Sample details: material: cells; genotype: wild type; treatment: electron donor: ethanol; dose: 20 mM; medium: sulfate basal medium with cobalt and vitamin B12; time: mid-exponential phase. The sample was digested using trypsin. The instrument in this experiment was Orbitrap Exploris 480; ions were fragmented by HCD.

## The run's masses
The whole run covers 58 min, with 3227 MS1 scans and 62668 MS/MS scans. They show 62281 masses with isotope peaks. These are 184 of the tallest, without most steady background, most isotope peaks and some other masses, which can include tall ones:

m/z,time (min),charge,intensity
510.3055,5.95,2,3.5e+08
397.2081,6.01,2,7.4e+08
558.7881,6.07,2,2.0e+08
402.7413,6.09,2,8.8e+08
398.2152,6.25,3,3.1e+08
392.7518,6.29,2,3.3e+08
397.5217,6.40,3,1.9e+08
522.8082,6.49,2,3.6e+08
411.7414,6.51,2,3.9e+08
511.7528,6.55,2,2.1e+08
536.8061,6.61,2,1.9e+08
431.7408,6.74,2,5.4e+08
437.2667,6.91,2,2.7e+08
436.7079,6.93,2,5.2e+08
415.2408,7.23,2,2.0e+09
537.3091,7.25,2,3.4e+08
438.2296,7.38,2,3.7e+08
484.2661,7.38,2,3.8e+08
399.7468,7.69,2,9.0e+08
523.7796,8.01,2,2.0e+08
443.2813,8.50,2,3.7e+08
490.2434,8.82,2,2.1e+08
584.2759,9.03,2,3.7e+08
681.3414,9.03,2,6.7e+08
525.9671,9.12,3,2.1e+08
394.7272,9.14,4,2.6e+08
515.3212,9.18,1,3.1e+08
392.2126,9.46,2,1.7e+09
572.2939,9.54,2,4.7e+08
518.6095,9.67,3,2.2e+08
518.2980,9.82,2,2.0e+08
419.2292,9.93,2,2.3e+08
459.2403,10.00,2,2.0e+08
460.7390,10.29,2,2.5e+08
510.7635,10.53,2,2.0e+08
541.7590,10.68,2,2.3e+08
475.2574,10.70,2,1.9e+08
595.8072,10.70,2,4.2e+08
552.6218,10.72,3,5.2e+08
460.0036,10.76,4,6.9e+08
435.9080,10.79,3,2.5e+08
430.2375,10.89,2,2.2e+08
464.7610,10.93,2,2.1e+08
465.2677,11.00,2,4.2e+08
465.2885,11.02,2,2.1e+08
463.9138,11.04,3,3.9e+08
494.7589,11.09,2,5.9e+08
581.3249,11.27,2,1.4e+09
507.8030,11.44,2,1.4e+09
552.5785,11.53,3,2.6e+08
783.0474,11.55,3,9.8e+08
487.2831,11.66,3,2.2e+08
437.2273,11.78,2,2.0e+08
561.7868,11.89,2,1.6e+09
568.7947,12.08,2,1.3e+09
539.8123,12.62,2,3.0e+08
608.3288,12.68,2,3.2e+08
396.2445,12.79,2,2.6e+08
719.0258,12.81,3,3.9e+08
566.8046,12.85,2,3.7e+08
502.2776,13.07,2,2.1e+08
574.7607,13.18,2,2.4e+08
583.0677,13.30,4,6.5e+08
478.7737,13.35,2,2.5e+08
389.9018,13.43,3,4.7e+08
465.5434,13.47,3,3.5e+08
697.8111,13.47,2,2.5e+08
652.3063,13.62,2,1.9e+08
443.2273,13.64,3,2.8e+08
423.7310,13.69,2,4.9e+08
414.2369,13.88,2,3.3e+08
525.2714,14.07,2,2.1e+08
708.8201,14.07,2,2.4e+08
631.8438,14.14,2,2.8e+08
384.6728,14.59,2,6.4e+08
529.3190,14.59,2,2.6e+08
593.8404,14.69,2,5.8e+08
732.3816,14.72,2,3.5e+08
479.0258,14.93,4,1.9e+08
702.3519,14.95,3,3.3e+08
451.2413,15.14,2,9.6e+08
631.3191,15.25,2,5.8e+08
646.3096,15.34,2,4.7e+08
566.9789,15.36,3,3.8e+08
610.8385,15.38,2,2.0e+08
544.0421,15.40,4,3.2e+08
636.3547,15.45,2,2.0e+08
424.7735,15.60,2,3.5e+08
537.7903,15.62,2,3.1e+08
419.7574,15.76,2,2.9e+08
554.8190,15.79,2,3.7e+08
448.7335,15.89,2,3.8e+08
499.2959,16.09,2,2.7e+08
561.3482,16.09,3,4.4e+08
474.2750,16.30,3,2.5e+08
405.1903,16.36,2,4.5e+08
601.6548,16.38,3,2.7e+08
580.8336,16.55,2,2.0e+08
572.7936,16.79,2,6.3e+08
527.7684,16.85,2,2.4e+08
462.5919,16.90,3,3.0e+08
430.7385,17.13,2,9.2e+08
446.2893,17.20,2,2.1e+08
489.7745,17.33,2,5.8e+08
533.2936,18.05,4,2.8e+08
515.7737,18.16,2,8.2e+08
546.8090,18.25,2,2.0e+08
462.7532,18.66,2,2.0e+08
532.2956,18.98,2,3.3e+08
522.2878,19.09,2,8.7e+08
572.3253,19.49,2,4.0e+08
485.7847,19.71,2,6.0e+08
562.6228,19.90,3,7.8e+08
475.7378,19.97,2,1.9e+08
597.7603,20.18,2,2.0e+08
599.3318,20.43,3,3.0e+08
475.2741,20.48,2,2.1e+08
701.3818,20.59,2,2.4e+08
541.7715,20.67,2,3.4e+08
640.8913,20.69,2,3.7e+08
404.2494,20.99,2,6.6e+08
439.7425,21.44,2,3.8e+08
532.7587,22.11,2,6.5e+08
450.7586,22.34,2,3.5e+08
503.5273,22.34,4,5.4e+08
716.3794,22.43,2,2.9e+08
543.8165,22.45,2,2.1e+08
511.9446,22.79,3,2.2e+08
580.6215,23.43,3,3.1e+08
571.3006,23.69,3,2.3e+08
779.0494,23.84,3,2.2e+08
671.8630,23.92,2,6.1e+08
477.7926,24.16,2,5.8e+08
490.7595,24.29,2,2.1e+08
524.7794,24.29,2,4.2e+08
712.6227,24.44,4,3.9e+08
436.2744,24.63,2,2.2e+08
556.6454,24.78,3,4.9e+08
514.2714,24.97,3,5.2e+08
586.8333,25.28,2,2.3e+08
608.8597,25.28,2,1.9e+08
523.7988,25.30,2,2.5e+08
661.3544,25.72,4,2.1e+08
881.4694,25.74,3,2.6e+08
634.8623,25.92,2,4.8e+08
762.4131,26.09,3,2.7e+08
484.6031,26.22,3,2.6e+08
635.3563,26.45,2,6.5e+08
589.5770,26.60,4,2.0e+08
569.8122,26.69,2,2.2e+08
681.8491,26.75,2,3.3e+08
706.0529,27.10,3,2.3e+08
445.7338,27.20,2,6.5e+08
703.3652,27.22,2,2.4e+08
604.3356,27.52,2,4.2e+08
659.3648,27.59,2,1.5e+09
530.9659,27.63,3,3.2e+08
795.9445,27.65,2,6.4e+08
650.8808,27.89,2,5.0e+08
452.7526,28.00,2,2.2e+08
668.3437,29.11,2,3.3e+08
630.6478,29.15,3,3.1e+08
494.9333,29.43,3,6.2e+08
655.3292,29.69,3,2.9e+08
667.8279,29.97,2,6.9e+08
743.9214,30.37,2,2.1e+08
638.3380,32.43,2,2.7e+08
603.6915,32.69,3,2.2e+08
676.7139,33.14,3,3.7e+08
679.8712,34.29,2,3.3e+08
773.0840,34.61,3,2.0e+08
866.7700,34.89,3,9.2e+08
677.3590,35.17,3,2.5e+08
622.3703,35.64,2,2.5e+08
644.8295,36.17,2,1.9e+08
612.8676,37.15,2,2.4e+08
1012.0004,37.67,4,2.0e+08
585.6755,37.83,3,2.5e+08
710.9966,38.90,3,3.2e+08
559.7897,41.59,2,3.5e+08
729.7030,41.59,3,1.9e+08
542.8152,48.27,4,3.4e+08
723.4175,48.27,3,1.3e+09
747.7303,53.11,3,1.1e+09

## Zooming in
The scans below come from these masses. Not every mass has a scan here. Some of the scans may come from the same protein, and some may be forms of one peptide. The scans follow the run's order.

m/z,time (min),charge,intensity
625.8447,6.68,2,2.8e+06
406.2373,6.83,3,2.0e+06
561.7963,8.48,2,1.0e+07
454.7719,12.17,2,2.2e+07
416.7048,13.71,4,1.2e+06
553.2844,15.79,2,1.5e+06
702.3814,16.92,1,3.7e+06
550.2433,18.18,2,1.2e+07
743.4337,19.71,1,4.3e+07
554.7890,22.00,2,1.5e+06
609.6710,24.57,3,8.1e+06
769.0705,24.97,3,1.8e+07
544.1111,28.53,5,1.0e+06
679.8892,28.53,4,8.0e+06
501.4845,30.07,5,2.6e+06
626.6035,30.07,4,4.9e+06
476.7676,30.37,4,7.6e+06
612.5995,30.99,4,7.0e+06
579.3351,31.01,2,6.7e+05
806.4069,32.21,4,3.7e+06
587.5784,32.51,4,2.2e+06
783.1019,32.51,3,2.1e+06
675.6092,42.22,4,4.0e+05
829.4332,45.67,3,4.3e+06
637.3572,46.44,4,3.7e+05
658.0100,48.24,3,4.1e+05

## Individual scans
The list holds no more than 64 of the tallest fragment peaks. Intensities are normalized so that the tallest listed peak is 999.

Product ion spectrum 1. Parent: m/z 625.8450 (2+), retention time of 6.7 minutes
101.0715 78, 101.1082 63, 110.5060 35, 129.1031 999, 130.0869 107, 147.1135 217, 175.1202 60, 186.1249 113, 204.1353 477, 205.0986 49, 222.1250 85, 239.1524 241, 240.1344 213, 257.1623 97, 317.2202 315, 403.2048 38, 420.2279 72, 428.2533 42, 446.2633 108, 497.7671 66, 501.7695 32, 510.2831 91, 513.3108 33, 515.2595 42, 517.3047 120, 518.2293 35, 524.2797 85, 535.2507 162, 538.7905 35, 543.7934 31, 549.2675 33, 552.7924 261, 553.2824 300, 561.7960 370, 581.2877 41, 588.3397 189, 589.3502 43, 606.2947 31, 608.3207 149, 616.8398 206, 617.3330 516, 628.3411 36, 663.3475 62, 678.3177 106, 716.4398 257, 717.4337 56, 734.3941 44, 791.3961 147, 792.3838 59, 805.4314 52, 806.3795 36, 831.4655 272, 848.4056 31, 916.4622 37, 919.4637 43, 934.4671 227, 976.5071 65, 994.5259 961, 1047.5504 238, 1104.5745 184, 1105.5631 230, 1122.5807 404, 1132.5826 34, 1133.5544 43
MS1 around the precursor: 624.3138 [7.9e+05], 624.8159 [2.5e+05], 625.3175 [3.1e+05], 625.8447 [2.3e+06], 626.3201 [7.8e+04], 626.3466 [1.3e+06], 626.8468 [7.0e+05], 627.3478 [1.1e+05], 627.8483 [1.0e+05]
Peak assignments:
imm. Q	101.0715
a1	101.1082
y1-H2O	129.1031
y1-NH3	130.0869
y1	147.1135
y2-H2O	186.1249
y2	204.1353
b2-H2O	239.1524
b2-NH3	240.1344
b2	257.1623
y3	317.2202
b3-NH3	403.2048
b3	420.2279
y4-H2O	428.2533
y4	446.2633
y9++	497.7671
y5	517.3047
b4-NH3	518.2293
b9++	524.2797
b4	535.2507
b10-H2O++	543.7934
b10++	552.7924
y10-NH3++	553.2824
y10++	561.7960
y6	588.3397
prec-H2O++	616.8398
prec-NH3++	617.3330
b5	663.3475
y7	716.4398
b6	734.3941
b7	805.4314
y8	831.4655
b8-H2O	916.4622
b8	934.4671
y9-H2O	976.5071
y9	994.5259
b9	1047.5504
b10	1104.5745
y10-NH3	1105.5631
y10	1122.5807
Ranked matches:
1. KQYDKAAELGK: 0.99
From: Clp protease ClpC (C3Y92_06035, A0A4P6HI48, Solidesulfovibrio carbinolicus)

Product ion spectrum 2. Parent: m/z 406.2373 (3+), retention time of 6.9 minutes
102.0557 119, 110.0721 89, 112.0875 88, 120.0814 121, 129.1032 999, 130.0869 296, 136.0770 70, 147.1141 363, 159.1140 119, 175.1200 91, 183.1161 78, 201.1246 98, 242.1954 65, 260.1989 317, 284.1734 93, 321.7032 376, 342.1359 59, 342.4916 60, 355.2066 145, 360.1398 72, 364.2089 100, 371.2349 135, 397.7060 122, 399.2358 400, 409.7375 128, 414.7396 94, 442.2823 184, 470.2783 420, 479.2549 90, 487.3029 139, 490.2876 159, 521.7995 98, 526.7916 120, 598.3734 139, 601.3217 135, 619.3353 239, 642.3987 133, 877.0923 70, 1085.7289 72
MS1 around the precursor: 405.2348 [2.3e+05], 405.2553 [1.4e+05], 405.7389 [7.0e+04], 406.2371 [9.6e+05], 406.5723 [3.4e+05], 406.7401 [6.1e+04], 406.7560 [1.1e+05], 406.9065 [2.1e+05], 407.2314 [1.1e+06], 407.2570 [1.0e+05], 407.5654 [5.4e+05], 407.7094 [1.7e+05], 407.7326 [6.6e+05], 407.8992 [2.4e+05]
Peak assignments:
imm. E	102.0557
imm. R-NH3	112.0875
y1-H2O	129.1032
y1-NH3	130.0869
y1	147.1141
a2	242.1954
y2	260.1989
b6-H2O++	355.2066
int. ETE	360.1398
b6++	364.2089
a3	371.2349
b3	399.2358
y7++	409.7375
b7++	414.7396
a4	442.2823
b4	470.2783
b8++	479.2549
y4	490.2876
y9-H2O++	521.7995
b9-H2O++	526.7916
b5	598.3734
y5-H2O	601.3217
y5	619.3353
Ranked matches:
1. RIEAKETELK: 0.99
From: Clp protease ClpC (C3Y92_06035, A0A4P6HI48, Solidesulfovibrio carbinolicus)

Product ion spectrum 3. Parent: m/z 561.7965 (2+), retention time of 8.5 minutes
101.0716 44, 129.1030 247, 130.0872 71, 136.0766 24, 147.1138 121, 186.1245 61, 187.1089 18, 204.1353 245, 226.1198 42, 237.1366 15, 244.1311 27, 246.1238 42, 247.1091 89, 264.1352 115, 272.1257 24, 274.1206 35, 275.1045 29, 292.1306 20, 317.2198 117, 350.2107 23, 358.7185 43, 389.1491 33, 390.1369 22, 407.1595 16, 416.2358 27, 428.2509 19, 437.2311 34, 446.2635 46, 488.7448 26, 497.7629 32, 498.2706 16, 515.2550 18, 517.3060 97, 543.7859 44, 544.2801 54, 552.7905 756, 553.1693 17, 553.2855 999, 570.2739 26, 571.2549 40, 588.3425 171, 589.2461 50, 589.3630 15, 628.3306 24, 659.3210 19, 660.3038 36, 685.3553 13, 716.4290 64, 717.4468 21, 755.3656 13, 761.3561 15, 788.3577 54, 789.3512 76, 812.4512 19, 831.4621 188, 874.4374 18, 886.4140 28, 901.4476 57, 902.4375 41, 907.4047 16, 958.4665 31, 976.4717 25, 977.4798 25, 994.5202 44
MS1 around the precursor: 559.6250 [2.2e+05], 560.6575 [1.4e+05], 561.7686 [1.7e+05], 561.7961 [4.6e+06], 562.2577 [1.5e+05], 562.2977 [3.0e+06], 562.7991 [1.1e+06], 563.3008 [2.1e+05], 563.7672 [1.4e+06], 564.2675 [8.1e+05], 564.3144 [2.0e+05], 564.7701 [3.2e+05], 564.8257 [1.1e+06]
Compared with scan 1, this peptide measures about 128.10 Da lighter. Recurring here: that scan's y3, y4, y5, y6, y7, y8, y9 and y9++. Shifted by that mass, divided by the ion's charge: that scan's b3 to 292.1306 (b2 here), b4 to 407.1595 (b3 here), b10 to 976.4717 (b9 here), b10++ to 488.7448 (b9++ here).
Peak assignments:
a1	101.0716
y1-H2O	129.1030
y1-NH3	130.0872
imm. Y	136.0766
y1	147.1138
y2-H2O	186.1245
y2-NH3	187.1089
y2	204.1353
int. DK	244.1311
a2	264.1352
int. AAE	272.1257
b2-H2O	274.1206
b2-NH3	275.1045
b2	292.1306
y3	317.2198
y7-NH3++	350.2107
y7++	358.7185
b3-H2O	389.1491
b3-NH3	390.1369
b3	407.1595
y8++	416.2358
y4-H2O	428.2509
y4	446.2635
b9++	488.7448
y9++	497.7629
y5	517.3060
prec-H2O++	552.7905
prec-NH3++	553.2855
y6	588.3425
b6-H2O	659.3210
b6-NH3	660.3038
y7	716.4290
b7-H2O	788.3577
b7-NH3	789.3512
y8	831.4621
b8-H2O	901.4476
b8-NH3	902.4375
b9-H2O	958.4665
b9	976.4717
y9-NH3	977.4798
y9	994.5202
Ranked matches:
1. QYDKAAELGK: 0.99
From: Clp protease ClpC (C3Y92_06035, A0A4P6HI48, Solidesulfovibrio carbinolicus)

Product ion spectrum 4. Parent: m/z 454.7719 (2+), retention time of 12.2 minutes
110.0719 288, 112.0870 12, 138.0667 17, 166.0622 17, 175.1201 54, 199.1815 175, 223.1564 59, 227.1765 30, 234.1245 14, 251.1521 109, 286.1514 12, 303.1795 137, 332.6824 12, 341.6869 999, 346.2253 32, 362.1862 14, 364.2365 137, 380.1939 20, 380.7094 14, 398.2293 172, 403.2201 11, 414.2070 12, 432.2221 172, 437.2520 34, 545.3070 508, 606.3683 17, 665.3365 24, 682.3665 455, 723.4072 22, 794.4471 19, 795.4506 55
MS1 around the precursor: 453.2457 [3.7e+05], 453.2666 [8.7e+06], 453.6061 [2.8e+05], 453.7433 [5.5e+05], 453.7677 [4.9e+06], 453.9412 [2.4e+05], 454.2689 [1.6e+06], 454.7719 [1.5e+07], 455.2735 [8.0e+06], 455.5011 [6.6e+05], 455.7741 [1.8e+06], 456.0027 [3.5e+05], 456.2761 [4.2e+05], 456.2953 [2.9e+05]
Peak assignments:
imm. H	110.0719
imm. R-NH3	112.0870
y1	175.1201
a2	199.1815
int. LH-CO	223.1564
b2	227.1765
int. LH	251.1521
y2-NH3	286.1514
y2	303.1795
y5-H2O++	332.6824
y5++	341.6869
b3-H2O	346.2253
int. HLE-H2O	362.1862
b3	364.2365
int. HLE	380.1939
y6++	398.2293
y3-H2O	414.2070
y3	432.2221
y4	545.3070
b5	606.3683
y5-NH3	665.3365
y5	682.3665
y6	795.4506
Ranked matches:
1. LLHLEQR: 0.99
From: Clp protease ClpC (C3Y92_06035, A0A4P6HI48, Solidesulfovibrio carbinolicus)

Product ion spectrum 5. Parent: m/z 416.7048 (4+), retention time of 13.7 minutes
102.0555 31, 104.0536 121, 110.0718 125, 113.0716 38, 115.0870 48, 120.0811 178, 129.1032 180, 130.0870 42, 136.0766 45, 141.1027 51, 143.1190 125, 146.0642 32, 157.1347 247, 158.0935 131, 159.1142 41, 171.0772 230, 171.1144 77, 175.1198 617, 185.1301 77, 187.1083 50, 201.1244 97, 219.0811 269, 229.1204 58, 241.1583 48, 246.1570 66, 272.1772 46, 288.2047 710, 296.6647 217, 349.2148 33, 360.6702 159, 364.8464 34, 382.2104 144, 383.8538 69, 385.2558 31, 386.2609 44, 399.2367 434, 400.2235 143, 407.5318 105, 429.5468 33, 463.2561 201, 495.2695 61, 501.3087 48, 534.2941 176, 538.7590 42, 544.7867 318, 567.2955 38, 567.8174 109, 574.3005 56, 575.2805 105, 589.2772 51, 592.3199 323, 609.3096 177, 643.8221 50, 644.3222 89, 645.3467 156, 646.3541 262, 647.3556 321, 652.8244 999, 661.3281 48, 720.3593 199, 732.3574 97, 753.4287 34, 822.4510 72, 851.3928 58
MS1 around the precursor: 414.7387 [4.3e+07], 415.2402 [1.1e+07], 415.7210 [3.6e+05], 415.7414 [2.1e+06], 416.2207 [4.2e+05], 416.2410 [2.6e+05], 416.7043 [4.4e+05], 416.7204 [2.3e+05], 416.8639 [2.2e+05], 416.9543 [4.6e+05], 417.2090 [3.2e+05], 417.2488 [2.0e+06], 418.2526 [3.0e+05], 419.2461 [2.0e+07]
Peak assignments:
imm. E	102.0555
imm. M	104.0536
imm. H	110.0718
imm. Y	136.0766
y1-NH3	158.0935
y1	175.1198
a2	201.1244
b2	229.1204
y2	246.1570
y8++	463.2561
y9++	544.7867
y10++	609.3096
y11-H2O++	643.8221
y11++	652.8244
Ranked matches:
1. IDMSEYGERHTVAR: 0.99
From: Clp protease ClpC (C3Y92_06035, A0A4P6HI48, Solidesulfovibrio carbinolicus)

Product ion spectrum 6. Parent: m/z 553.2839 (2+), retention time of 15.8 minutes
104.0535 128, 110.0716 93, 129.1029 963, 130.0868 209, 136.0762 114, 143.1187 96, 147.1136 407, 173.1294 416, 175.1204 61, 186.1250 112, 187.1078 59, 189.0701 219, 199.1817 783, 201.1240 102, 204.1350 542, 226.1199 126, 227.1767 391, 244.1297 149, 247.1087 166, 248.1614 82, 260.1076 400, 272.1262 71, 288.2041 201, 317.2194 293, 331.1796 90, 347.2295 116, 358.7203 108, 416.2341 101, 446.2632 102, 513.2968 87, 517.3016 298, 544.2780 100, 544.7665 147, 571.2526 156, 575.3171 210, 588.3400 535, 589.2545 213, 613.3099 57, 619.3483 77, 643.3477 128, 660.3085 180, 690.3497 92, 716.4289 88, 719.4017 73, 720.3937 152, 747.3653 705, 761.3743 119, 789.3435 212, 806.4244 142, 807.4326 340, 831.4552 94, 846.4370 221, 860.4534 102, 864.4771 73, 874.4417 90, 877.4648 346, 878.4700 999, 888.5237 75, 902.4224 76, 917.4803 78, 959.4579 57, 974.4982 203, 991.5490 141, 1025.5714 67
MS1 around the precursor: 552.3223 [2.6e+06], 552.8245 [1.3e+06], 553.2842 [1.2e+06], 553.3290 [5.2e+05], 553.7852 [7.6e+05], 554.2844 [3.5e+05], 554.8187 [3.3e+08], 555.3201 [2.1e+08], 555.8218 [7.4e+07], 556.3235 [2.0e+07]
Relative to scan 3, this peptide measures about 17.03 Da lighter. The peaks in common include scan 3's y3, y4, y5, y6, y7, y7++, y8 and y8++. Shifted by that mass: that scan's b9 to 959.4579.
Peak assignments:
y1-H2O	129.1029
y1-NH3	130.0868
imm. Y	136.0762
y1	147.1136
y2-H2O	186.1250
y2-NH3	187.1078
y2	204.1350
a2	247.1087
int. AAE	272.1262
y3	317.2194
y7++	358.7203
y8++	416.2341
y4	446.2632
y5	517.3016
prec-H2O++	544.2780
prec-NH3++	544.7665
b5-H2O	571.2526
y6	588.3400
b5	589.2545
b6	660.3085
y7	716.4289
b7	789.3435
y8	831.4552
b8	902.4224
b9	959.4579
Ranked matches:
1. [Gln->pyro-Glu]-QYDKAAELGK: 0.99
From: Clp protease ClpC (C3Y92_06035, A0A4P6HI48, Solidesulfovibrio carbinolicus)
Probably mixed in: MGAVGDATDIR, 2+, precursor 553.27. Ions: y1 175.1204, b2 189.0701, b3 260.1076, y2 288.2041, y5 575.3171, y6 690.3497, y7 747.3653, y8 846.4370, y10 974.4982

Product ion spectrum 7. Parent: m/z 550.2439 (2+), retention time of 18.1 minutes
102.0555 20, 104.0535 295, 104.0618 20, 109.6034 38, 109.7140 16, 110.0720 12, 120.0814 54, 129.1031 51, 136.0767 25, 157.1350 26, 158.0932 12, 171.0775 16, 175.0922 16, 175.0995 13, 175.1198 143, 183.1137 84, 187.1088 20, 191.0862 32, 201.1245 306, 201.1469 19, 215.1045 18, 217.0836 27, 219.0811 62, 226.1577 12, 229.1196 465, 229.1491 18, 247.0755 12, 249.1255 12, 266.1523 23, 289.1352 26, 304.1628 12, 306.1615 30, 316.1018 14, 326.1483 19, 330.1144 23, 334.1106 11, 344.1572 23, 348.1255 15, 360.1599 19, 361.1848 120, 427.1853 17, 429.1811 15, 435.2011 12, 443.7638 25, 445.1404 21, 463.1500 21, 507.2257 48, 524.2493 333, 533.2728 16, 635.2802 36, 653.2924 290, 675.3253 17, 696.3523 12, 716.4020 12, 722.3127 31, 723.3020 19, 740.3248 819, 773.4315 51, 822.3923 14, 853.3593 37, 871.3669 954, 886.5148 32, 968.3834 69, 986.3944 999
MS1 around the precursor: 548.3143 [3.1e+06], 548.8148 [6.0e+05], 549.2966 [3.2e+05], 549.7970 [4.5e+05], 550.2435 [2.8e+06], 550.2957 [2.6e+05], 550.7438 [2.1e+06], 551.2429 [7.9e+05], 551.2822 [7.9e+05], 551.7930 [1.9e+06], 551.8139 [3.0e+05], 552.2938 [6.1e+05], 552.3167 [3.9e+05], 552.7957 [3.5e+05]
Peak assignments:
imm. E	102.0555
imm. M	104.0535
imm. Y	136.0767
y1-NH3	158.0932
y1	175.1198
int. MS-CO	191.0862
a2	201.1245
int. SE	217.0836
int. MS	219.0811
b2	229.1196
int. DM	247.0755
y2	304.1628
int. MSE-H2O	330.1144
int. DMS	334.1106
y3-NH3	344.1572
int. MSE	348.1255
b3	360.1599
y3	361.1848
y7-H2O++	427.1853
b4-H2O	429.1811
int. DMSE	463.1500
y4-NH3	507.2257
y4	524.2493
y5-H2O	635.2802
y5	653.2924
y6-H2O	722.3127
y6-NH3	723.3020
y6	740.3248
y7-H2O	853.3593
y7	871.3669
y8-H2O	968.3834
y8	986.3944
Ranked matches:
1. IDMSEYGER: 0.99
From: Clp protease ClpC (C3Y92_06035, A0A4P6HI48, Solidesulfovibrio carbinolicus)

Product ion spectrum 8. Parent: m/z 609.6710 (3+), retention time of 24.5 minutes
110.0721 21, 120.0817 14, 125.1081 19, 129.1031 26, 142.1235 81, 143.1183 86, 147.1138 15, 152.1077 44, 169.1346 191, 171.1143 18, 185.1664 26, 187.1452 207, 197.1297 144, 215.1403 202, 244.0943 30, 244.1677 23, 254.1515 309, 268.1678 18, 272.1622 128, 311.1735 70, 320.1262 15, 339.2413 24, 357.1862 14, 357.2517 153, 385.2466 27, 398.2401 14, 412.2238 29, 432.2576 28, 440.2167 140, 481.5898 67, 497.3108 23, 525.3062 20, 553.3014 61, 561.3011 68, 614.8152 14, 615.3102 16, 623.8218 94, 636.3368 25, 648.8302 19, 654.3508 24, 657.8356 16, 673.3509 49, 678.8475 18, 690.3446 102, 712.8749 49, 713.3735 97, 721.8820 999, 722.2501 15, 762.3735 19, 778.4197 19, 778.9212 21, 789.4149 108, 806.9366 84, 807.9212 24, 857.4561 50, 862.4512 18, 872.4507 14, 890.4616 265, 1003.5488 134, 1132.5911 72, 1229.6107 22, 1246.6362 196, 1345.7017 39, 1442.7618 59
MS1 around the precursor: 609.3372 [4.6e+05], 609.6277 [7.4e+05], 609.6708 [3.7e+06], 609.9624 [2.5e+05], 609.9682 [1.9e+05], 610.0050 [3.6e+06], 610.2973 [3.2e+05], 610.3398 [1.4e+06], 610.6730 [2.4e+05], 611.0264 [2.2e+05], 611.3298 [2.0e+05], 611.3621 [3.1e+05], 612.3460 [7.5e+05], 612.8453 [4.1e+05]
Peak assignments:
y1-H2O	129.1031
int. GI-CO	143.1183
y1	147.1138
int. GI	171.1143
a2	187.1452
b2-H2O	197.1297
b2	215.1403
int. NE	244.0943
a3	244.1677
b3-H2O	254.1515
int. GIP	268.1678
b3	272.1622
int. PVN	311.1735
a4	357.2517
b4	385.2466
y3	432.2576
int. PVNE	440.2167
int. PVNEL	553.3014
y4	561.3011
y10-H2O++	614.8152
y10-NH3++	615.3102
y10++	623.8218
int. PVNELT	654.3508
y11++	673.3509
y5	690.3446
y12-H2O++	712.8749
y12-NH3++	713.3735
y12++	721.8820
y13++	778.4197
y13++ M+1	778.9212
y6	789.4149
y14++	806.9366
y15++	857.4561
y7-H2O	872.4507
y7	890.4616
y8	1003.5488
y9	1132.5911
y10-NH3	1229.6107
y10	1246.6362
y11	1345.7017
y12	1442.7618
Ranked matches:
1. LTGIPVNELTVEEREK: 0.99
From: Clp protease ClpC (C3Y92_06035, A0A4P6HI48, Solidesulfovibrio carbinolicus)

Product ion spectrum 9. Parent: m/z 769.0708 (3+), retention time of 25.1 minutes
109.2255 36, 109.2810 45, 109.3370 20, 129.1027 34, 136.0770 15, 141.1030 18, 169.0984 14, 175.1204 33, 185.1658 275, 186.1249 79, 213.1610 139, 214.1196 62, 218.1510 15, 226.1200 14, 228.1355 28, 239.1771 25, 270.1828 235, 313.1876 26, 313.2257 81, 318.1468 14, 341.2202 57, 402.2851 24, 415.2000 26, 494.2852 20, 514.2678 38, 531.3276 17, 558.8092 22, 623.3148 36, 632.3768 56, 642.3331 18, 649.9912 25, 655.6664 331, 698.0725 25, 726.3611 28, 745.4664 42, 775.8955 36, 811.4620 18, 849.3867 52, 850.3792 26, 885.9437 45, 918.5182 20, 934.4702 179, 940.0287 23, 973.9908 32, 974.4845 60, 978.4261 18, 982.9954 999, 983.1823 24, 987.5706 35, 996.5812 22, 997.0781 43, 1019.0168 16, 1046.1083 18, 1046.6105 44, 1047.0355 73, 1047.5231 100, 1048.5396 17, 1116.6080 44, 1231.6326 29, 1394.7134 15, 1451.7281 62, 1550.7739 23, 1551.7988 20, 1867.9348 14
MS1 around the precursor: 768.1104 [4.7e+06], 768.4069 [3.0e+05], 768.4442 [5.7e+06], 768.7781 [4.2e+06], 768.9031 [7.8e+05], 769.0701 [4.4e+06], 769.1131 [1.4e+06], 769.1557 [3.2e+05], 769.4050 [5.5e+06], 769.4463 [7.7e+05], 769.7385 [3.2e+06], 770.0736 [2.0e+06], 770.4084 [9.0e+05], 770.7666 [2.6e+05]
Peak assignments:
imm. Y	136.0770
int. AP-CO	141.1030
int. AP	169.0984
y1	175.1204
a2	185.1658
b2	213.1610
int. GAP	226.1200
int. VGA	228.1355
b3	270.1828
a4	313.2257
int. PGY	318.1468
b4	341.2202
y3	402.2851
int. PPGY	415.2000
y9++	494.2852
int. PPGYV	514.2678
y4	531.3276
y10++	558.8092
y5	632.3768
y13++	726.3611
y6	745.4664
y14++	775.8955
y16++	885.9437
y17++	934.4702
y18-H2O++	973.9908
y18-NH3++	974.4845
y18++	982.9954
y9	987.5706
y20++	1047.0355
y10	1116.6080
y11	1231.6326
y12	1394.7134
y13	1451.7281
y17	1867.9348
Ranked matches:
1. LVGAPPGYVGYDEGGQLTEKVR: 0.99
From: Clp protease ClpC (C3Y92_06035, A0A4P6HI48, Solidesulfovibrio carbinolicus)

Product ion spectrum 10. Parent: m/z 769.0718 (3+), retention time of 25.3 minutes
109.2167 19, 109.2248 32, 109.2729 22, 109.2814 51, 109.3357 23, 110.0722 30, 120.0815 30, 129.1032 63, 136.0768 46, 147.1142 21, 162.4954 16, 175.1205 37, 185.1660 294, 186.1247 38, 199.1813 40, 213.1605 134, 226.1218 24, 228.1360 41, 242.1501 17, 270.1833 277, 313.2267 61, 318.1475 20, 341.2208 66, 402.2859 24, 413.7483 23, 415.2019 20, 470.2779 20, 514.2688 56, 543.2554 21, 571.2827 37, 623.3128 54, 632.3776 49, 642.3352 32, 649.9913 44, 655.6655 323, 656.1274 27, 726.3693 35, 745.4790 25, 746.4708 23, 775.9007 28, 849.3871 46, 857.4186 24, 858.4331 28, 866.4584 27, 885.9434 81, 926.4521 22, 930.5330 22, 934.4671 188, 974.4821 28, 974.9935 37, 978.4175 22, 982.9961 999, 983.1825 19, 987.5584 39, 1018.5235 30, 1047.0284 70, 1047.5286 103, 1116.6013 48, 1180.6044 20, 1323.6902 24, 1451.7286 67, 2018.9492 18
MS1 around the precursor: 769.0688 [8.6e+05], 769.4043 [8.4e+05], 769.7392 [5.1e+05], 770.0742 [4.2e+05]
Same precursor as scan 9 and at about the same time. Recurring here: scan 9's y10, y13, y13++, y14++, y16++, y17++, y18++ and y20++.
Peak assignments:
imm. Y	136.0768
y1	175.1205
a2	185.1660
b2	213.1605
int. GAP	226.1218
int. VGA	228.1360
int. QL	242.1501
b3	270.1833
a4	313.2267
int. PGY	318.1475
b4	341.2208
y3	402.2859
int. PPGY	415.2019
int. PPGYV	514.2688
y5	632.3776
y13++	726.3693
y14++	775.9007
y15++	857.4186
y16++	885.9434
y8	930.5330
y17++	934.4671
y18-NH3++	974.4821
y18++	982.9961
y9	987.5584
y19++	1018.5235
y20++	1047.0284
y20++ M+1	1047.5286
y10	1116.6013
y13	1451.7286
Ranked matches:
1. LVGAPPGYVGYDEGGQLTEKVR: 0.99
From: Clp protease ClpC (C3Y92_06035, A0A4P6HI48, Solidesulfovibrio carbinolicus)

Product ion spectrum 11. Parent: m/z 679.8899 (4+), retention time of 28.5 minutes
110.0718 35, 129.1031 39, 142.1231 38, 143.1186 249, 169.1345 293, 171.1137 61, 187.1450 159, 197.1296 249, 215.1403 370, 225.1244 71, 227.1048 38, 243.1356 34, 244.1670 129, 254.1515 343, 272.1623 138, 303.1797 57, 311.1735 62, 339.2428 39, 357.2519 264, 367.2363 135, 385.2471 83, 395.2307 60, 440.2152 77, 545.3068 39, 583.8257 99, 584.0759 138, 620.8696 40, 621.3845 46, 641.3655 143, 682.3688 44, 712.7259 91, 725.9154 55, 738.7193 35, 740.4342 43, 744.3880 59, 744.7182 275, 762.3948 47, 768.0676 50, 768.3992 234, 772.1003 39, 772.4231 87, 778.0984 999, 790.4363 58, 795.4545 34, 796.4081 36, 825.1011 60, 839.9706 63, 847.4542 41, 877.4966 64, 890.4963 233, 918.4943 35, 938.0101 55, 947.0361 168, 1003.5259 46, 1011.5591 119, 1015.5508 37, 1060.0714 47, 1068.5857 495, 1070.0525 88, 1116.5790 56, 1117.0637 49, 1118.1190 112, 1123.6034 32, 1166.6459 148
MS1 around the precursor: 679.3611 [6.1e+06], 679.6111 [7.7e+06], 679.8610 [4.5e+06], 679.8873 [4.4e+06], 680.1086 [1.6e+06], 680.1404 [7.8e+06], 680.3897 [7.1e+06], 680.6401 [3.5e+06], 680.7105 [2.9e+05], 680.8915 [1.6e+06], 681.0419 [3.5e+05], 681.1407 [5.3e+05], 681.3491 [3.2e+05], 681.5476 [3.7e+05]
Against scan 8, the neutral mass is about 889.54 Da heavier. The peaks in common include scan 8's b2, b3 and b4. Moved by the same mass, divided by the ion's charge: that scan's y10++ to 1068.5857 (y17++ here), y11++ to 1118.1190 (y18++ here), y12++ to 1166.6459 (y19++ here).
Peak assignments:
imm. H	110.0718
int. GI-CO	143.1186
int. GI	171.1137
a2	187.1450
b2-H2O	197.1296
b2	215.1403
int. EL-H2O	225.1244
int. EL	243.1356
a3	244.1670
b3-H2O	254.1515
b3	272.1623
y2	303.1797
int. PVN	311.1735
a4	357.2519
b4-H2O	367.2363
b4	385.2471
int. PVNE	440.2152
y4	545.3068
b17+++	641.3655
y5	682.3688
y17+++	712.7259
y11++	725.9154
y19+++	778.0984
y12++	790.4363
y6	795.4545
y13++	839.9706
y14++	890.4963
y15++	947.0361
y16++	1011.5591
y17-NH3++	1060.0714
y17++	1068.5857
y18++	1118.1190
y19++	1166.6459
Ranked matches:
1. LTGIPVNELTVEEREKLLHLEQR: 0.90
From: Clp protease ClpC (C3Y92_06035, A0A4P6HI48, Solidesulfovibrio carbinolicus)

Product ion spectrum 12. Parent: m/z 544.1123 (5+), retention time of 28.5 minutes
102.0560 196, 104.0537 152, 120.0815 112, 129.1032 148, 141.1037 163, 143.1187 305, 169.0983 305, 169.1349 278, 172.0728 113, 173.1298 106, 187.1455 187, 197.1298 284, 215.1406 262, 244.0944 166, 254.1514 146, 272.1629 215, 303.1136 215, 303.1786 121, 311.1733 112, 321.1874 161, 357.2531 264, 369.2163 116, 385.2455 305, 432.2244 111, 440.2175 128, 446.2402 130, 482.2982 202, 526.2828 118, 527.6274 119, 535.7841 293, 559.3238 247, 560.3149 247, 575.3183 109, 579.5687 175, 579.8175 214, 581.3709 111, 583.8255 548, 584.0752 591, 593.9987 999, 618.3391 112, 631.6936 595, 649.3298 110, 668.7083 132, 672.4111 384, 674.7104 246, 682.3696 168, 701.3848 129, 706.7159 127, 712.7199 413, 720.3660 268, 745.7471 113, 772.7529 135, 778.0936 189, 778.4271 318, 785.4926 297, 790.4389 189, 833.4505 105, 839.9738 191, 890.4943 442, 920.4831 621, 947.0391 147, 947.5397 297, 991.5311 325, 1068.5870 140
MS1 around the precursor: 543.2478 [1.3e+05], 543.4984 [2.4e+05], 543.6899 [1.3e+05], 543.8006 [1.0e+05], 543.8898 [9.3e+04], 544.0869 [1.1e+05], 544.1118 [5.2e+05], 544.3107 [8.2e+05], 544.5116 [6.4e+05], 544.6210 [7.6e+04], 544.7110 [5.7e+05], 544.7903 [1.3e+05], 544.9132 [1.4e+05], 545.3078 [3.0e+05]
Same neutral mass as scan 11, at another charge and at about the same time. The peaks in common include scan 11's y5, y12++, y13++, y14++, y15++, y17++, y17+++ and y19+++.
Peak assignments:
imm. E	102.0560
a2	187.1455
b2-H2O	197.1298
b2	215.1406
int. NE	244.0944
b3-H2O	254.1514
b3	272.1629
y2	303.1786
int. PVN	311.1733
a4	357.2531
int. TGIP	369.2163
b4	385.2455
y3	432.2244
int. PVNE	440.2175
b5	482.2982
y13+++	560.3149
b6	581.3709
y14+++	593.9987
y15+++	631.6936
y16+++	674.7104
y5	682.3696
y17+++	712.7199
y18+++	745.7471
y19+++	778.0936
y6-NH3	778.4271
y12++	790.4389
y13++	839.9738
y14++	890.4943
y15++	947.0391
y15++ M+1	947.5397
y17++	1068.5870
Ranked matches:
1. LTGIPVNELTVEEREKLLHLEQR: 0.90
From: Clp protease ClpC (C3Y92_06035, A0A4P6HI48, Solidesulfovibrio carbinolicus)

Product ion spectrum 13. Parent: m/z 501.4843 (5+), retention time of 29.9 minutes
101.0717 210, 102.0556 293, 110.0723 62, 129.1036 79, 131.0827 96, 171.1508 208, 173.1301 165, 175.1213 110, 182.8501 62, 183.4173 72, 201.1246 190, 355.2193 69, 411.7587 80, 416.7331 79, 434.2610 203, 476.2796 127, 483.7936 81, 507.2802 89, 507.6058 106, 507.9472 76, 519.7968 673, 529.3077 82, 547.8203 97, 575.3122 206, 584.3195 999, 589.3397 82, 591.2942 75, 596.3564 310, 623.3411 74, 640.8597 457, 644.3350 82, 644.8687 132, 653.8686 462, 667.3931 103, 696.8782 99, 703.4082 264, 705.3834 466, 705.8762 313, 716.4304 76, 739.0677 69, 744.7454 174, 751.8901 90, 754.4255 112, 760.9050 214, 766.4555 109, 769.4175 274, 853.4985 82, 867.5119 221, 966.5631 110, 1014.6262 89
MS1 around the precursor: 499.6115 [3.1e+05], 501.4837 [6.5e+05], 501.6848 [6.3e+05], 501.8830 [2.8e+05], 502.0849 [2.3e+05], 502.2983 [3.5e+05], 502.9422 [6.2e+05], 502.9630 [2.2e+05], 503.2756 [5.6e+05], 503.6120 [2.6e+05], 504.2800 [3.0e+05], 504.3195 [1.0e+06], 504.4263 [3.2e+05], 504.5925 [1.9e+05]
Peak assignments:
imm. Q	101.0717
imm. E	102.0556
imm. H	110.0723
a2	173.1301
y1	175.1213
b2	201.1246
y5++	355.2193
y6++	411.7587
b9++	434.2610
y7++	476.2796
b10++	483.7936
y8++	519.7968
b11++	547.8203
y9-H2O++	575.3122
y9++	584.3195
y10++	640.8597
y11-NH3++	696.8782
y11++	705.3834
y19+++	744.7454
y12-NH3++	760.9050
y12++	769.4175
b9	867.5119
b10	966.5631
Ranked matches:
1. LSATARPVAVQELESELHQLRR: 0.99
From: Clp protease ClpC (C3Y92_06035, A0A4P6HI48, Solidesulfovibrio carbinolicus)

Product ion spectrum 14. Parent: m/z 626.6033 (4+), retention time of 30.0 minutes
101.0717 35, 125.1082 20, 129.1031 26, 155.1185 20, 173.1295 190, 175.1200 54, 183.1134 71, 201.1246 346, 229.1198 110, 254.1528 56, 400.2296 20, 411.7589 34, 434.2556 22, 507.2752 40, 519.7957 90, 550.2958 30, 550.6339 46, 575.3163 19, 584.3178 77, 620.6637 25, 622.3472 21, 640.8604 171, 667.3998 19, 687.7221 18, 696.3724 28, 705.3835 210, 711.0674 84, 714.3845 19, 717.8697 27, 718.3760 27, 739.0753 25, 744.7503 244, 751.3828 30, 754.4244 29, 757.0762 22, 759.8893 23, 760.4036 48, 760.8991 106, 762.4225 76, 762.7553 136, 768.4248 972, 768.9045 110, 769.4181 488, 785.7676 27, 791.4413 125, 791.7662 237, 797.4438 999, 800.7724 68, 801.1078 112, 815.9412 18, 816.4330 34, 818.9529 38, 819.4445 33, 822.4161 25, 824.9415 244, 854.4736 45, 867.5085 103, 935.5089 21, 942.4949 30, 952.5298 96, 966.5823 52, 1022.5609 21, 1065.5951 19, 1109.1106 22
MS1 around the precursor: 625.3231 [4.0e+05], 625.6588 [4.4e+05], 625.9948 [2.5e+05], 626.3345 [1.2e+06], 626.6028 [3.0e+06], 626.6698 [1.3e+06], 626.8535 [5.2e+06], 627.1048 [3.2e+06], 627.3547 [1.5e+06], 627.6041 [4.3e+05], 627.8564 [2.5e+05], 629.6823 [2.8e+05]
The same neutral mass as scan 13, at another charge and at about the same time. Recurring here: scan 13's y1, y6++, y8++, y9++, y10++, y11++, y12++ and y19+++.
Peak assignments:
imm. Q	101.0717
a2	173.1295
y1	175.1200
b2-H2O	183.1134
b2	201.1246
b3-H2O	254.1528
int. ATAR	400.2296
y6++	411.7589
b9++	434.2556
y8++	519.7957
y9-H2O++	575.3163
y9++	584.3178
prec-NH3++++	622.3472
y10++	640.8604
y11-H2O++	696.3724
y11++	705.3835
y18+++	711.0674
y19+++	744.7503
y12-H2O++	760.4036
y12-NH3++	760.8991
y20+++	768.4248
y12++	769.4181
y21+++	797.4438
y13++	818.9529
y14++	854.4736
b9	867.5085
y16++	952.5298
b10	966.5823
Ranked matches:
1. LSATARPVAVQELESELHQLRR: 0.99
From: Clp protease ClpC (C3Y92_06035, A0A4P6HI48, Solidesulfovibrio carbinolicus)
Probably mixed in: DLLTDRVELAEDRFGK, 3+, precursor 626.33. Ions: b2 229.1198, b6 714.3845, y6 751.3828, y7 822.4161, b8 942.4949

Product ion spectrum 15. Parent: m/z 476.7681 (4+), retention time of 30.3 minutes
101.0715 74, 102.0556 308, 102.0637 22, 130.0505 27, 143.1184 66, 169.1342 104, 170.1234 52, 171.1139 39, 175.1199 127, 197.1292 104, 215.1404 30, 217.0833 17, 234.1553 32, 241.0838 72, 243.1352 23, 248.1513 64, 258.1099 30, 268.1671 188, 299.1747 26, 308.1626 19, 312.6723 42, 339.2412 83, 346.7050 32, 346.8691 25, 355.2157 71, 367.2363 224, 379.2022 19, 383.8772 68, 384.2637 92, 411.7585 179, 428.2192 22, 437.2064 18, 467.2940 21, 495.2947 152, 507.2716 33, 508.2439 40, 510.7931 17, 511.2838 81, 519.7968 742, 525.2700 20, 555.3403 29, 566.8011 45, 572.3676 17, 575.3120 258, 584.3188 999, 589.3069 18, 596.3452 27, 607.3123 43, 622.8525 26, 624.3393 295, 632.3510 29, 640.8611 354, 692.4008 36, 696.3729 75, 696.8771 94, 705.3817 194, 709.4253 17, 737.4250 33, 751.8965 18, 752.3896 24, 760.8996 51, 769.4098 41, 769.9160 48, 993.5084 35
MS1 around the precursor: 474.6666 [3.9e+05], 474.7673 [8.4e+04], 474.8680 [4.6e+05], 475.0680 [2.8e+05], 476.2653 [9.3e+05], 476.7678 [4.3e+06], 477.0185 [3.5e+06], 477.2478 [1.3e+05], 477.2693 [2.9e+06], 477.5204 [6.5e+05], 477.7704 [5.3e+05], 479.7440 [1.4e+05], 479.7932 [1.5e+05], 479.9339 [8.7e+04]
Against scan 14, this peptide measures about 599.34 Da lighter. Recurring here: that scan's y1, y6++, y8++, y9++, y10++, y11++ and y12++. Shifted by that mass: scan 14's b9 to 268.1671 (b3 here), b10 to 367.2363 (b4 here).
Peak assignments:
imm. Q	101.0715
imm. E	102.0556
int. VA-CO	143.1184
a2	169.1342
int. VA	171.1139
y1	175.1199
b2	197.1292
int. EL-CO	215.1404
int. ES	217.0833
int. EL	243.1352
int. QE	258.1099
b3	268.1671
int. AVQ	299.1747
a4	339.2412
y5-NH3++	346.7050
y8+++	346.8691
y5++	355.2157
b4	367.2363
y6++	411.7585
int. AVQE	428.2192
b5	495.2947
y8-H2O++	510.7931
y8-NH3++	511.2838
y8++	519.7968
y4-NH3	555.3403
y4	572.3676
y9-H2O++	575.3120
y9++	584.3188
a6	596.3452
b6-NH3	607.3123
b6	624.3393
y10-NH3++	632.3510
y10++	640.8611
y5-NH3	692.4008
y11-H2O++	696.3729
y11-H2O++ M+1	696.8771
y11++	705.3817
y5	709.4253
b7	737.4250
y12-NH3++	760.8996
y12++	769.4098
y12++ M+1	769.9160
Ranked matches:
1. PVAVQELESELHQLRR: 0.99
From: Clp protease ClpC (C3Y92_06035, A0A4P6HI48, Solidesulfovibrio carbinolicus)

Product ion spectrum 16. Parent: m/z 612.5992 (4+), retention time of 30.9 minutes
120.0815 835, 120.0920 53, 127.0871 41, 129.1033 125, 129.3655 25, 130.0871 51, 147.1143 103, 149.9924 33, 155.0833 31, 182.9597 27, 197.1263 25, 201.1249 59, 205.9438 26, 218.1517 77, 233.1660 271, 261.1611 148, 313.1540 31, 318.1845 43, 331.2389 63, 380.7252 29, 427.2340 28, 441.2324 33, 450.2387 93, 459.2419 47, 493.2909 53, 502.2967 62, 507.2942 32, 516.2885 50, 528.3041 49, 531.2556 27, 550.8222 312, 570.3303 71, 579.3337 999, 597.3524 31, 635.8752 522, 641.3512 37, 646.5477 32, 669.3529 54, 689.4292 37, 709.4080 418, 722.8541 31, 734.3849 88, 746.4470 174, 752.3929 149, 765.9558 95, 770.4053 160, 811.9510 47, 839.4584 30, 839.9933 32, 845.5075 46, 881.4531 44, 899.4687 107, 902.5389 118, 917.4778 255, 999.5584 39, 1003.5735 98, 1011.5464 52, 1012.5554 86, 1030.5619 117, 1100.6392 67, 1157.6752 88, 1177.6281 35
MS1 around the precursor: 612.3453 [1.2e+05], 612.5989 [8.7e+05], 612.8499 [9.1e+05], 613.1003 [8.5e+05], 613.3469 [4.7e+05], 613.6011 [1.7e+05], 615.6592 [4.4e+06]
Peak assignments:
imm. F	120.0815
int. GP-CO	127.0871
y1-H2O	129.1033
y1-NH3	130.0871
y1	147.1143
int. GP	155.0833
y2-NH3	201.1249
y2	218.1517
int. FL-CO	233.1660
int. FL	261.1611
int. GPTG	313.1540
int. FLG	318.1845
y3	331.2389
b9-H2O++	450.2387
b9++	459.2419
y10-H2O++	493.2909
y10++	502.2967
int. PVATF	516.2885
y11++	550.8222
y12-H2O++	570.3303
y12++	579.3337
y13++	635.8752
b7	669.3529
y6	689.4292
y14++	709.4080
y7	746.4470
b8-H2O	752.3929
y15++	765.9558
b8	770.4053
y8	845.5075
b9-H2O	899.4687
y9	902.5389
b9	917.4778
y10	1003.5735
b10-H2O	1012.5554
b10	1030.5619
y11	1100.6392
y12	1157.6752
b11	1177.6281
Ranked matches:
1. EGSKPVATFLFLGPTGVGKTELAK: 0.99
From: Clp protease ClpC (C3Y92_06035, A0A4P6HI48, Solidesulfovibrio carbinolicus)

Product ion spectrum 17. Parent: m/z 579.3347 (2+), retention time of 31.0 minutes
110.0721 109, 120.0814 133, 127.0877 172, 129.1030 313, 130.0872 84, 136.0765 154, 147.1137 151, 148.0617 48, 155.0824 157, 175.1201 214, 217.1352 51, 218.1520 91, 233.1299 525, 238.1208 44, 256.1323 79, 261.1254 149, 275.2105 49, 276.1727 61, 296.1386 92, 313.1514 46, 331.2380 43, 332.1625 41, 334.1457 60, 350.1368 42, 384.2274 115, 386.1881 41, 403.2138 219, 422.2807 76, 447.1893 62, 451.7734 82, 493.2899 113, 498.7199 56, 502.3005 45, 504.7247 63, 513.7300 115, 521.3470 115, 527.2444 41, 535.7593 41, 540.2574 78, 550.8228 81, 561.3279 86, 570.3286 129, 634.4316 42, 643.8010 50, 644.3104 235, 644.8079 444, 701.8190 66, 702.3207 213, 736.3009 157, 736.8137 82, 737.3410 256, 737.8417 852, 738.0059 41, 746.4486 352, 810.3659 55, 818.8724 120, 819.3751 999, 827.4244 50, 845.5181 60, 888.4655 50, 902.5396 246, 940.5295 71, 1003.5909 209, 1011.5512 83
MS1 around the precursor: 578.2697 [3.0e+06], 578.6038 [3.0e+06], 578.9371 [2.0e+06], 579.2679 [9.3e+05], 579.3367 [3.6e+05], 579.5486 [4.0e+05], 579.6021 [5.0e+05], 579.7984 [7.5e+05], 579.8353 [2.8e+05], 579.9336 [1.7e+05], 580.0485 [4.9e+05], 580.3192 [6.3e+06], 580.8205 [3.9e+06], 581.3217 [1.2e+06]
Against scan 16, this peptide measures about 1289.71 Da lighter. The two peak together, so the shorter may have broken off the longer in the ion source. Shared peaks include that scan's y2, y3, y7, y8, y9, y10, y10++ and y11++.
Peak assignments:
a2	127.0877
y1-H2O	129.1030
y1-NH3	130.0872
y1	147.1137
b2	155.0824
y2	218.1520
b3-H2O	238.1208
b3	256.1323
b4	313.1514
y3	331.2380
y9++	451.7734
y10-H2O++	493.2899
y10++	502.3005
y11++	550.8228
y5	561.3279
prec-H2O++	570.3286
y7	746.4486
b9	827.4244
y8	845.5181
y9	902.5396
b10	940.5295
y10	1003.5909
b11	1011.5512
Ranked matches:
1. GPTGVGKTELAK: 0.99
From: Clp protease ClpC (C3Y92_06035, A0A4P6HI48, Solidesulfovibrio carbinolicus)

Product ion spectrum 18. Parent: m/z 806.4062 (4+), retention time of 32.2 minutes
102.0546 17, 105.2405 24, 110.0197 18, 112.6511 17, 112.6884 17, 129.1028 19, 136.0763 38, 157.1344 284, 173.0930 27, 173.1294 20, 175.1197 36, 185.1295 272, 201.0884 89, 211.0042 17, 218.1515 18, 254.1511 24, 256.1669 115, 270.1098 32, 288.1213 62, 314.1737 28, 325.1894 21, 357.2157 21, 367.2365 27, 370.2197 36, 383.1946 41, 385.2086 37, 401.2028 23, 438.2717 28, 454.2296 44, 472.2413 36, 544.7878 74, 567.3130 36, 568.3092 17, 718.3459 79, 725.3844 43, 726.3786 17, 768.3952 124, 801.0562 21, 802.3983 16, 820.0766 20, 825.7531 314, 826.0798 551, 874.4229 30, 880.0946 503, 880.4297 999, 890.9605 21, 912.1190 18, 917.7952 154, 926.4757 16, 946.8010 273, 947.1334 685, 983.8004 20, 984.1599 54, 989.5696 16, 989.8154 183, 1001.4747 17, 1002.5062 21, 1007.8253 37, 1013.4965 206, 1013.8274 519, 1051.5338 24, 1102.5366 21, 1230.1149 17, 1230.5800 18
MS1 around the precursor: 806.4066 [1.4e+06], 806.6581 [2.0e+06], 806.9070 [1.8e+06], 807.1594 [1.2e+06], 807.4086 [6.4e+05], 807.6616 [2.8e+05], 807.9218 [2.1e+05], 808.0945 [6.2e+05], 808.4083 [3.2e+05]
Peak assignments:
imm. E	102.0546
imm. Y	136.0763
a2	157.1344
int. AE-CO	173.0930
y1	175.1197
b2	185.1295
int. AE	201.0884
b3	256.1669
int. AES-H2O	270.1098
int. AES	288.1213
int. LAE	314.1737
a4	357.2157
y6++	370.2197
b4	385.2086
int. LAES	401.2028
b5-H2O	454.2296
b5	472.2413
y9++	544.7878
b6-H2O	567.3130
y12++	718.3459
y19+++	725.3844
y20+++	768.3952
y22+++	825.7531
y23+++	880.0946
y23+++ M+1	880.4297
y24+++	917.7952
y25+++	946.8010
y25+++ M+1	947.1334
y26+++	989.8154
y27+++	1013.4965
y27+++ M+1	1013.8274
Ranked matches:
1. ALAESIYGDEGALLRIDMSEYGERHTVAR: 0.90
From: Clp protease ClpC (C3Y92_06035, A0A4P6HI48, Solidesulfovibrio carbinolicus)

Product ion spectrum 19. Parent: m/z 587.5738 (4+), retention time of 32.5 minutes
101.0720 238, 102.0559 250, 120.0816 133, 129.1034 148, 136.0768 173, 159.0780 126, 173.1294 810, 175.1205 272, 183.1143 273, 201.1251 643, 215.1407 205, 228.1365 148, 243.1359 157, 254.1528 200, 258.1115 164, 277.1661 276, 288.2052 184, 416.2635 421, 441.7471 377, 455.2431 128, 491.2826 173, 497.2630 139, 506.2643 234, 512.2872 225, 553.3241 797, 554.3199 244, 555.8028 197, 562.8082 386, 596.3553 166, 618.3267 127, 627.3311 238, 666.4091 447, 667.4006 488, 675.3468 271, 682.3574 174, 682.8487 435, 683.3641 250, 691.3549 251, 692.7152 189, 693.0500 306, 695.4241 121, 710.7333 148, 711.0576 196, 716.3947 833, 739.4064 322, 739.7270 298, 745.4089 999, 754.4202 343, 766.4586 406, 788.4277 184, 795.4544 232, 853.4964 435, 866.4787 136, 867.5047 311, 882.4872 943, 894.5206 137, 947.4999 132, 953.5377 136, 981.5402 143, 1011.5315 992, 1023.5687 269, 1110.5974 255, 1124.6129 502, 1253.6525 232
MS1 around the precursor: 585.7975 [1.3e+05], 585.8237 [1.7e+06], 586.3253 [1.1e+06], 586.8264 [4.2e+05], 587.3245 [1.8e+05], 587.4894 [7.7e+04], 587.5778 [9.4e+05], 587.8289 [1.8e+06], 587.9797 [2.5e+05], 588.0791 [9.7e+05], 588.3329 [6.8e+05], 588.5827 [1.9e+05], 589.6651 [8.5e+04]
Relative to scan 14, the neutral mass is about 156.12 Da lighter. Recurring here: that scan's b2, b9 and y1. Moved by the same mass, divided by the ion's charge: scan 14's y8++ to 441.7471 (y7++ here), y9++ to 506.2643 (y8++ here), y10++ to 562.8082 (y9++ here), y11++ to 627.3311 (y10++ here), y12++ to 691.3549 (y11++ here).
Peak assignments:
imm. Q	101.0720
imm. E	102.0559
int. SA	159.0780
a2	173.1294
y1	175.1205
b2-H2O	183.1143
b2	201.1251
int. EL-CO	215.1407
int. VQ	228.1365
int. EL	243.1359
b3-H2O	254.1528
int. QE	258.1115
y4++	277.1661
y2	288.2052
y3	416.2635
y7++	441.7471
y8-H2O++	497.2630
y8++	506.2643
y4	553.3241
y9++	562.8082
y10-H2O++	618.3267
y10++	627.3311
y5	666.4091
y11-H2O++	682.3574
y11-NH3++	682.8487
y11++	691.3549
y18+++	692.7152
y18+++ M+1	693.0500
y19+++	716.3947
y20+++	745.4089
y6	795.4544
b9	867.5047
y7	882.4872
y8	1011.5315
y9	1124.6129
y10	1253.6525
Ranked matches:
1. LSATARPVAVQELESELHQLR: 0.90
From: Clp protease ClpC (C3Y92_06035, A0A4P6HI48, Solidesulfovibrio carbinolicus)

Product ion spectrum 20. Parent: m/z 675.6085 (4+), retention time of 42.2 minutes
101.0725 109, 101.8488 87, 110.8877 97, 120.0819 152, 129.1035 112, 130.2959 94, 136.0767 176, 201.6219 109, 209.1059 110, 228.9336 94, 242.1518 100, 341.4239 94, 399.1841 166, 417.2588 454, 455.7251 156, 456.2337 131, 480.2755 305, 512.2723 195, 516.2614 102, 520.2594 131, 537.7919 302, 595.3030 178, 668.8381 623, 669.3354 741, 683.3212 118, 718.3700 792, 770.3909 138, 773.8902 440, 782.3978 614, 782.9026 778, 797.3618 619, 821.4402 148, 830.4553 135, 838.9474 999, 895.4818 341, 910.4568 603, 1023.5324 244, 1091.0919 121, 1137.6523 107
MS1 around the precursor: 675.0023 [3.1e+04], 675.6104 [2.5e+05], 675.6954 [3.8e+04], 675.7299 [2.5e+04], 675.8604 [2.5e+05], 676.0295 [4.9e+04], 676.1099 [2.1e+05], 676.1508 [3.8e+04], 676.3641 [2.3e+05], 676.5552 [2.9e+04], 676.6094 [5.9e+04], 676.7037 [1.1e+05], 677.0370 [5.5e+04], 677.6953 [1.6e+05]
Peak assignments:
imm. Q	101.0725
imm. F	120.0819
imm. Y	136.0767
b2	209.1059
int. LQ	242.1518
b7++	399.1841
y4	417.2588
b8++	455.7251
y9++	480.2755
b9++	512.2723
b5	520.2594
y10++	537.7919
y11++	595.3030
y12++	668.8381
y12++ M+1	669.3354
b6	683.3212
y13++	718.3700
y14-NH3++	773.8902
y14++	782.3978
y14++ M+1	782.9026
b7	797.3618
y15++	838.9474
y16++	895.4818
b8	910.4568
b9	1023.5324
Ranked matches:
1. AHPDVYNILLQVFDDGRLTDGKGR: 0.99
From: Clp protease ClpC (C3Y92_06035, A0A4P6HI48, Solidesulfovibrio carbinolicus)

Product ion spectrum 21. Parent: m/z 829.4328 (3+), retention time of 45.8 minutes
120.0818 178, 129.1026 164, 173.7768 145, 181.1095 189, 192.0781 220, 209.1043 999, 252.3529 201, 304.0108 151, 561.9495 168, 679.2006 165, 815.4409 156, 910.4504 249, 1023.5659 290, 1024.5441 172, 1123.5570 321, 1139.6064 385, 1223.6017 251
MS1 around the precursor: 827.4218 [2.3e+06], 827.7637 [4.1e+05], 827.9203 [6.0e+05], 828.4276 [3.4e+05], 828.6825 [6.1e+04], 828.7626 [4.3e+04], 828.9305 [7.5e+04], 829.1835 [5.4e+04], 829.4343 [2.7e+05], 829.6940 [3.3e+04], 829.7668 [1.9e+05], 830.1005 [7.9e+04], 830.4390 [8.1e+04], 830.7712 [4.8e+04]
Peak assignments:
imm. F	120.0818
y1-H2O	129.1026
a2	181.1095
b2	209.1043
b8	910.4504
y18-H2O++	1024.5441
y10	1123.5570
y20++	1139.6064
Ranked matches:
1. AHPDVYNILLQVFDDGRLTDGK: 0.60
From: Clp protease ClpC (C3Y92_06035, A0A4P6HI48, Solidesulfovibrio carbinolicus), if the peptide is right

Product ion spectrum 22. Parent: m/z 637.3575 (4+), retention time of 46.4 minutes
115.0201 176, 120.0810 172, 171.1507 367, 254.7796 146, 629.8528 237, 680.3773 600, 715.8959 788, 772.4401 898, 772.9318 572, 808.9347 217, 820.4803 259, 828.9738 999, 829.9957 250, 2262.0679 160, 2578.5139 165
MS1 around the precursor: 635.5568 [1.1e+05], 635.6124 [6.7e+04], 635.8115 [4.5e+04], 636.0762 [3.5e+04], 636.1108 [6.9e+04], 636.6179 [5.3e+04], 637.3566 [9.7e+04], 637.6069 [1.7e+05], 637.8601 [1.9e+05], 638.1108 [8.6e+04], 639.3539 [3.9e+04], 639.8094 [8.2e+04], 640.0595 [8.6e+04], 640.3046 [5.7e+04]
Peak assignments:
imm. F	120.0810
a2	171.1507
y11++	629.8528
y12++	680.3773
y13++	715.8959
y14++	772.4401
y15++	828.9738
Ranked matches:
1. VVDFTNTIIIATSNLGSDIIQRR: 0.60
From: Clp protease ClpC (C3Y92_06035, A0A4P6HI48, Solidesulfovibrio carbinolicus), if the peptide is right

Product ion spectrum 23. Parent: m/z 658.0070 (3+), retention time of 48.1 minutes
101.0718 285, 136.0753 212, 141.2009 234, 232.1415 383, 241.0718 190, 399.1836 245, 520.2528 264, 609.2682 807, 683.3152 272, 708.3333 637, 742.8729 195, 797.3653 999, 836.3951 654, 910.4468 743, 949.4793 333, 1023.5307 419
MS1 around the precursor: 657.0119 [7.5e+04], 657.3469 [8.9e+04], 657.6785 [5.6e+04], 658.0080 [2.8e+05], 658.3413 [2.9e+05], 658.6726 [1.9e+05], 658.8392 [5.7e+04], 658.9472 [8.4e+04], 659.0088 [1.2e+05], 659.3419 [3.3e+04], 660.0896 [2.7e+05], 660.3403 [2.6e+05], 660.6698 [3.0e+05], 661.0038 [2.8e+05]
Against scan 20, the neutral mass is about 727.41 Da lighter. The peaks in common include scan 20's b5, b6, b7, b7++, b8 and b9.
Peak assignments:
imm. Q	101.0718
imm. Y	136.0753
y2	232.1415
b7++	399.1836
b5	520.2528
y5	609.2682
b6	683.3152
y6	708.3333
b7	797.3653
y7	836.3951
b8	910.4468
y8	949.4793
b9	1023.5307
Ranked matches:
1. AHPDVYNILLQVFDDGR: 0.99
From: Clp protease ClpC (C3Y92_06035, A0A4P6HI48, Solidesulfovibrio carbinolicus)

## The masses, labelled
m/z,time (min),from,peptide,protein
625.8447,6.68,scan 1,KQYDKAAELGK,Clp protease ClpC (A0A4P6HI48)
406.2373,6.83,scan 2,RIEAKETELK,Clp protease ClpC (A0A4P6HI48)
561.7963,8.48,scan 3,QYDKAAELGK,Clp protease ClpC (A0A4P6HI48)
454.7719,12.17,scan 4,LLHLEQR,Clp protease ClpC (A0A4P6HI48)
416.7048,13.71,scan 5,IDMSEYGERHTVAR,Clp protease ClpC (A0A4P6HI48)
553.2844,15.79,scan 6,[Gln->pyro-Glu]-QYDKAAELGK,Clp protease ClpC (A0A4P6HI48)
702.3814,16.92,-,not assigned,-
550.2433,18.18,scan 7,IDMSEYGER,Clp protease ClpC (A0A4P6HI48)
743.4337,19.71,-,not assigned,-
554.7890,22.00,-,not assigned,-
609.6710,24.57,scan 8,LTGIPVNELTVEEREK,Clp protease ClpC (A0A4P6HI48)
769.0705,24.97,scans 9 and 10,LVGAPPGYVGYDEGGQLTEKVR,Clp protease ClpC (A0A4P6HI48)
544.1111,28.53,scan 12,LTGIPVNELTVEEREKLLHLEQR,Clp protease ClpC (A0A4P6HI48)
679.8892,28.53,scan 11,LTGIPVNELTVEEREKLLHLEQR,Clp protease ClpC (A0A4P6HI48)
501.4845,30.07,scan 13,LSATARPVAVQELESELHQLRR,Clp protease ClpC (A0A4P6HI48)
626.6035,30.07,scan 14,LSATARPVAVQELESELHQLRR,Clp protease ClpC (A0A4P6HI48)
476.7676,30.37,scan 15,PVAVQELESELHQLRR,Clp protease ClpC (A0A4P6HI48)
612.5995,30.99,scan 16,EGSKPVATFLFLGPTGVGKTELAK,Clp protease ClpC (A0A4P6HI48)
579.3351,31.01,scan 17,GPTGVGKTELAK,Clp protease ClpC (A0A4P6HI48)
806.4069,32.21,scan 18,ALAESIYGDEGALLRIDMSEYGERHTVAR,Clp protease ClpC (A0A4P6HI48)
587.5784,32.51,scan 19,LSATARPVAVQELESELHQLR,Clp protease ClpC (A0A4P6HI48)
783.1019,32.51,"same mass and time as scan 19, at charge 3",LSATARPVAVQELESELHQLR,Clp protease ClpC (A0A4P6HI48)
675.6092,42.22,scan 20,AHPDVYNILLQVFDDGRLTDGKGR,Clp protease ClpC (A0A4P6HI48)
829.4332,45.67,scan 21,AHPDVYNILLQVFDDGRLTDGK (uncertain),"Clp protease ClpC (A0A4P6HI48), if the peptide is right"
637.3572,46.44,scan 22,VVDFTNTIIIATSNLGSDIIQRR (uncertain),"Clp protease ClpC (A0A4P6HI48), if the peptide is right"
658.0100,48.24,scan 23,AHPDVYNILLQVFDDGR,Clp protease ClpC (A0A4P6HI48)

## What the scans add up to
- Scans 1, 2, 3, 4, 5, 6, 7, 8, 9, 10, 11, 12, 13, 14, 15, 16, 17, 18, 19, 20 and 23: 17 peptides of Clp protease ClpC (C3Y92_06035, A0A4P6HI48, Solidesulfovibrio carbinolicus). These scans cover residues 509-530, 539-559, 588-610, 638-712 and 727-750 of its 949 residues. Scans 21 and 22 may belong here too.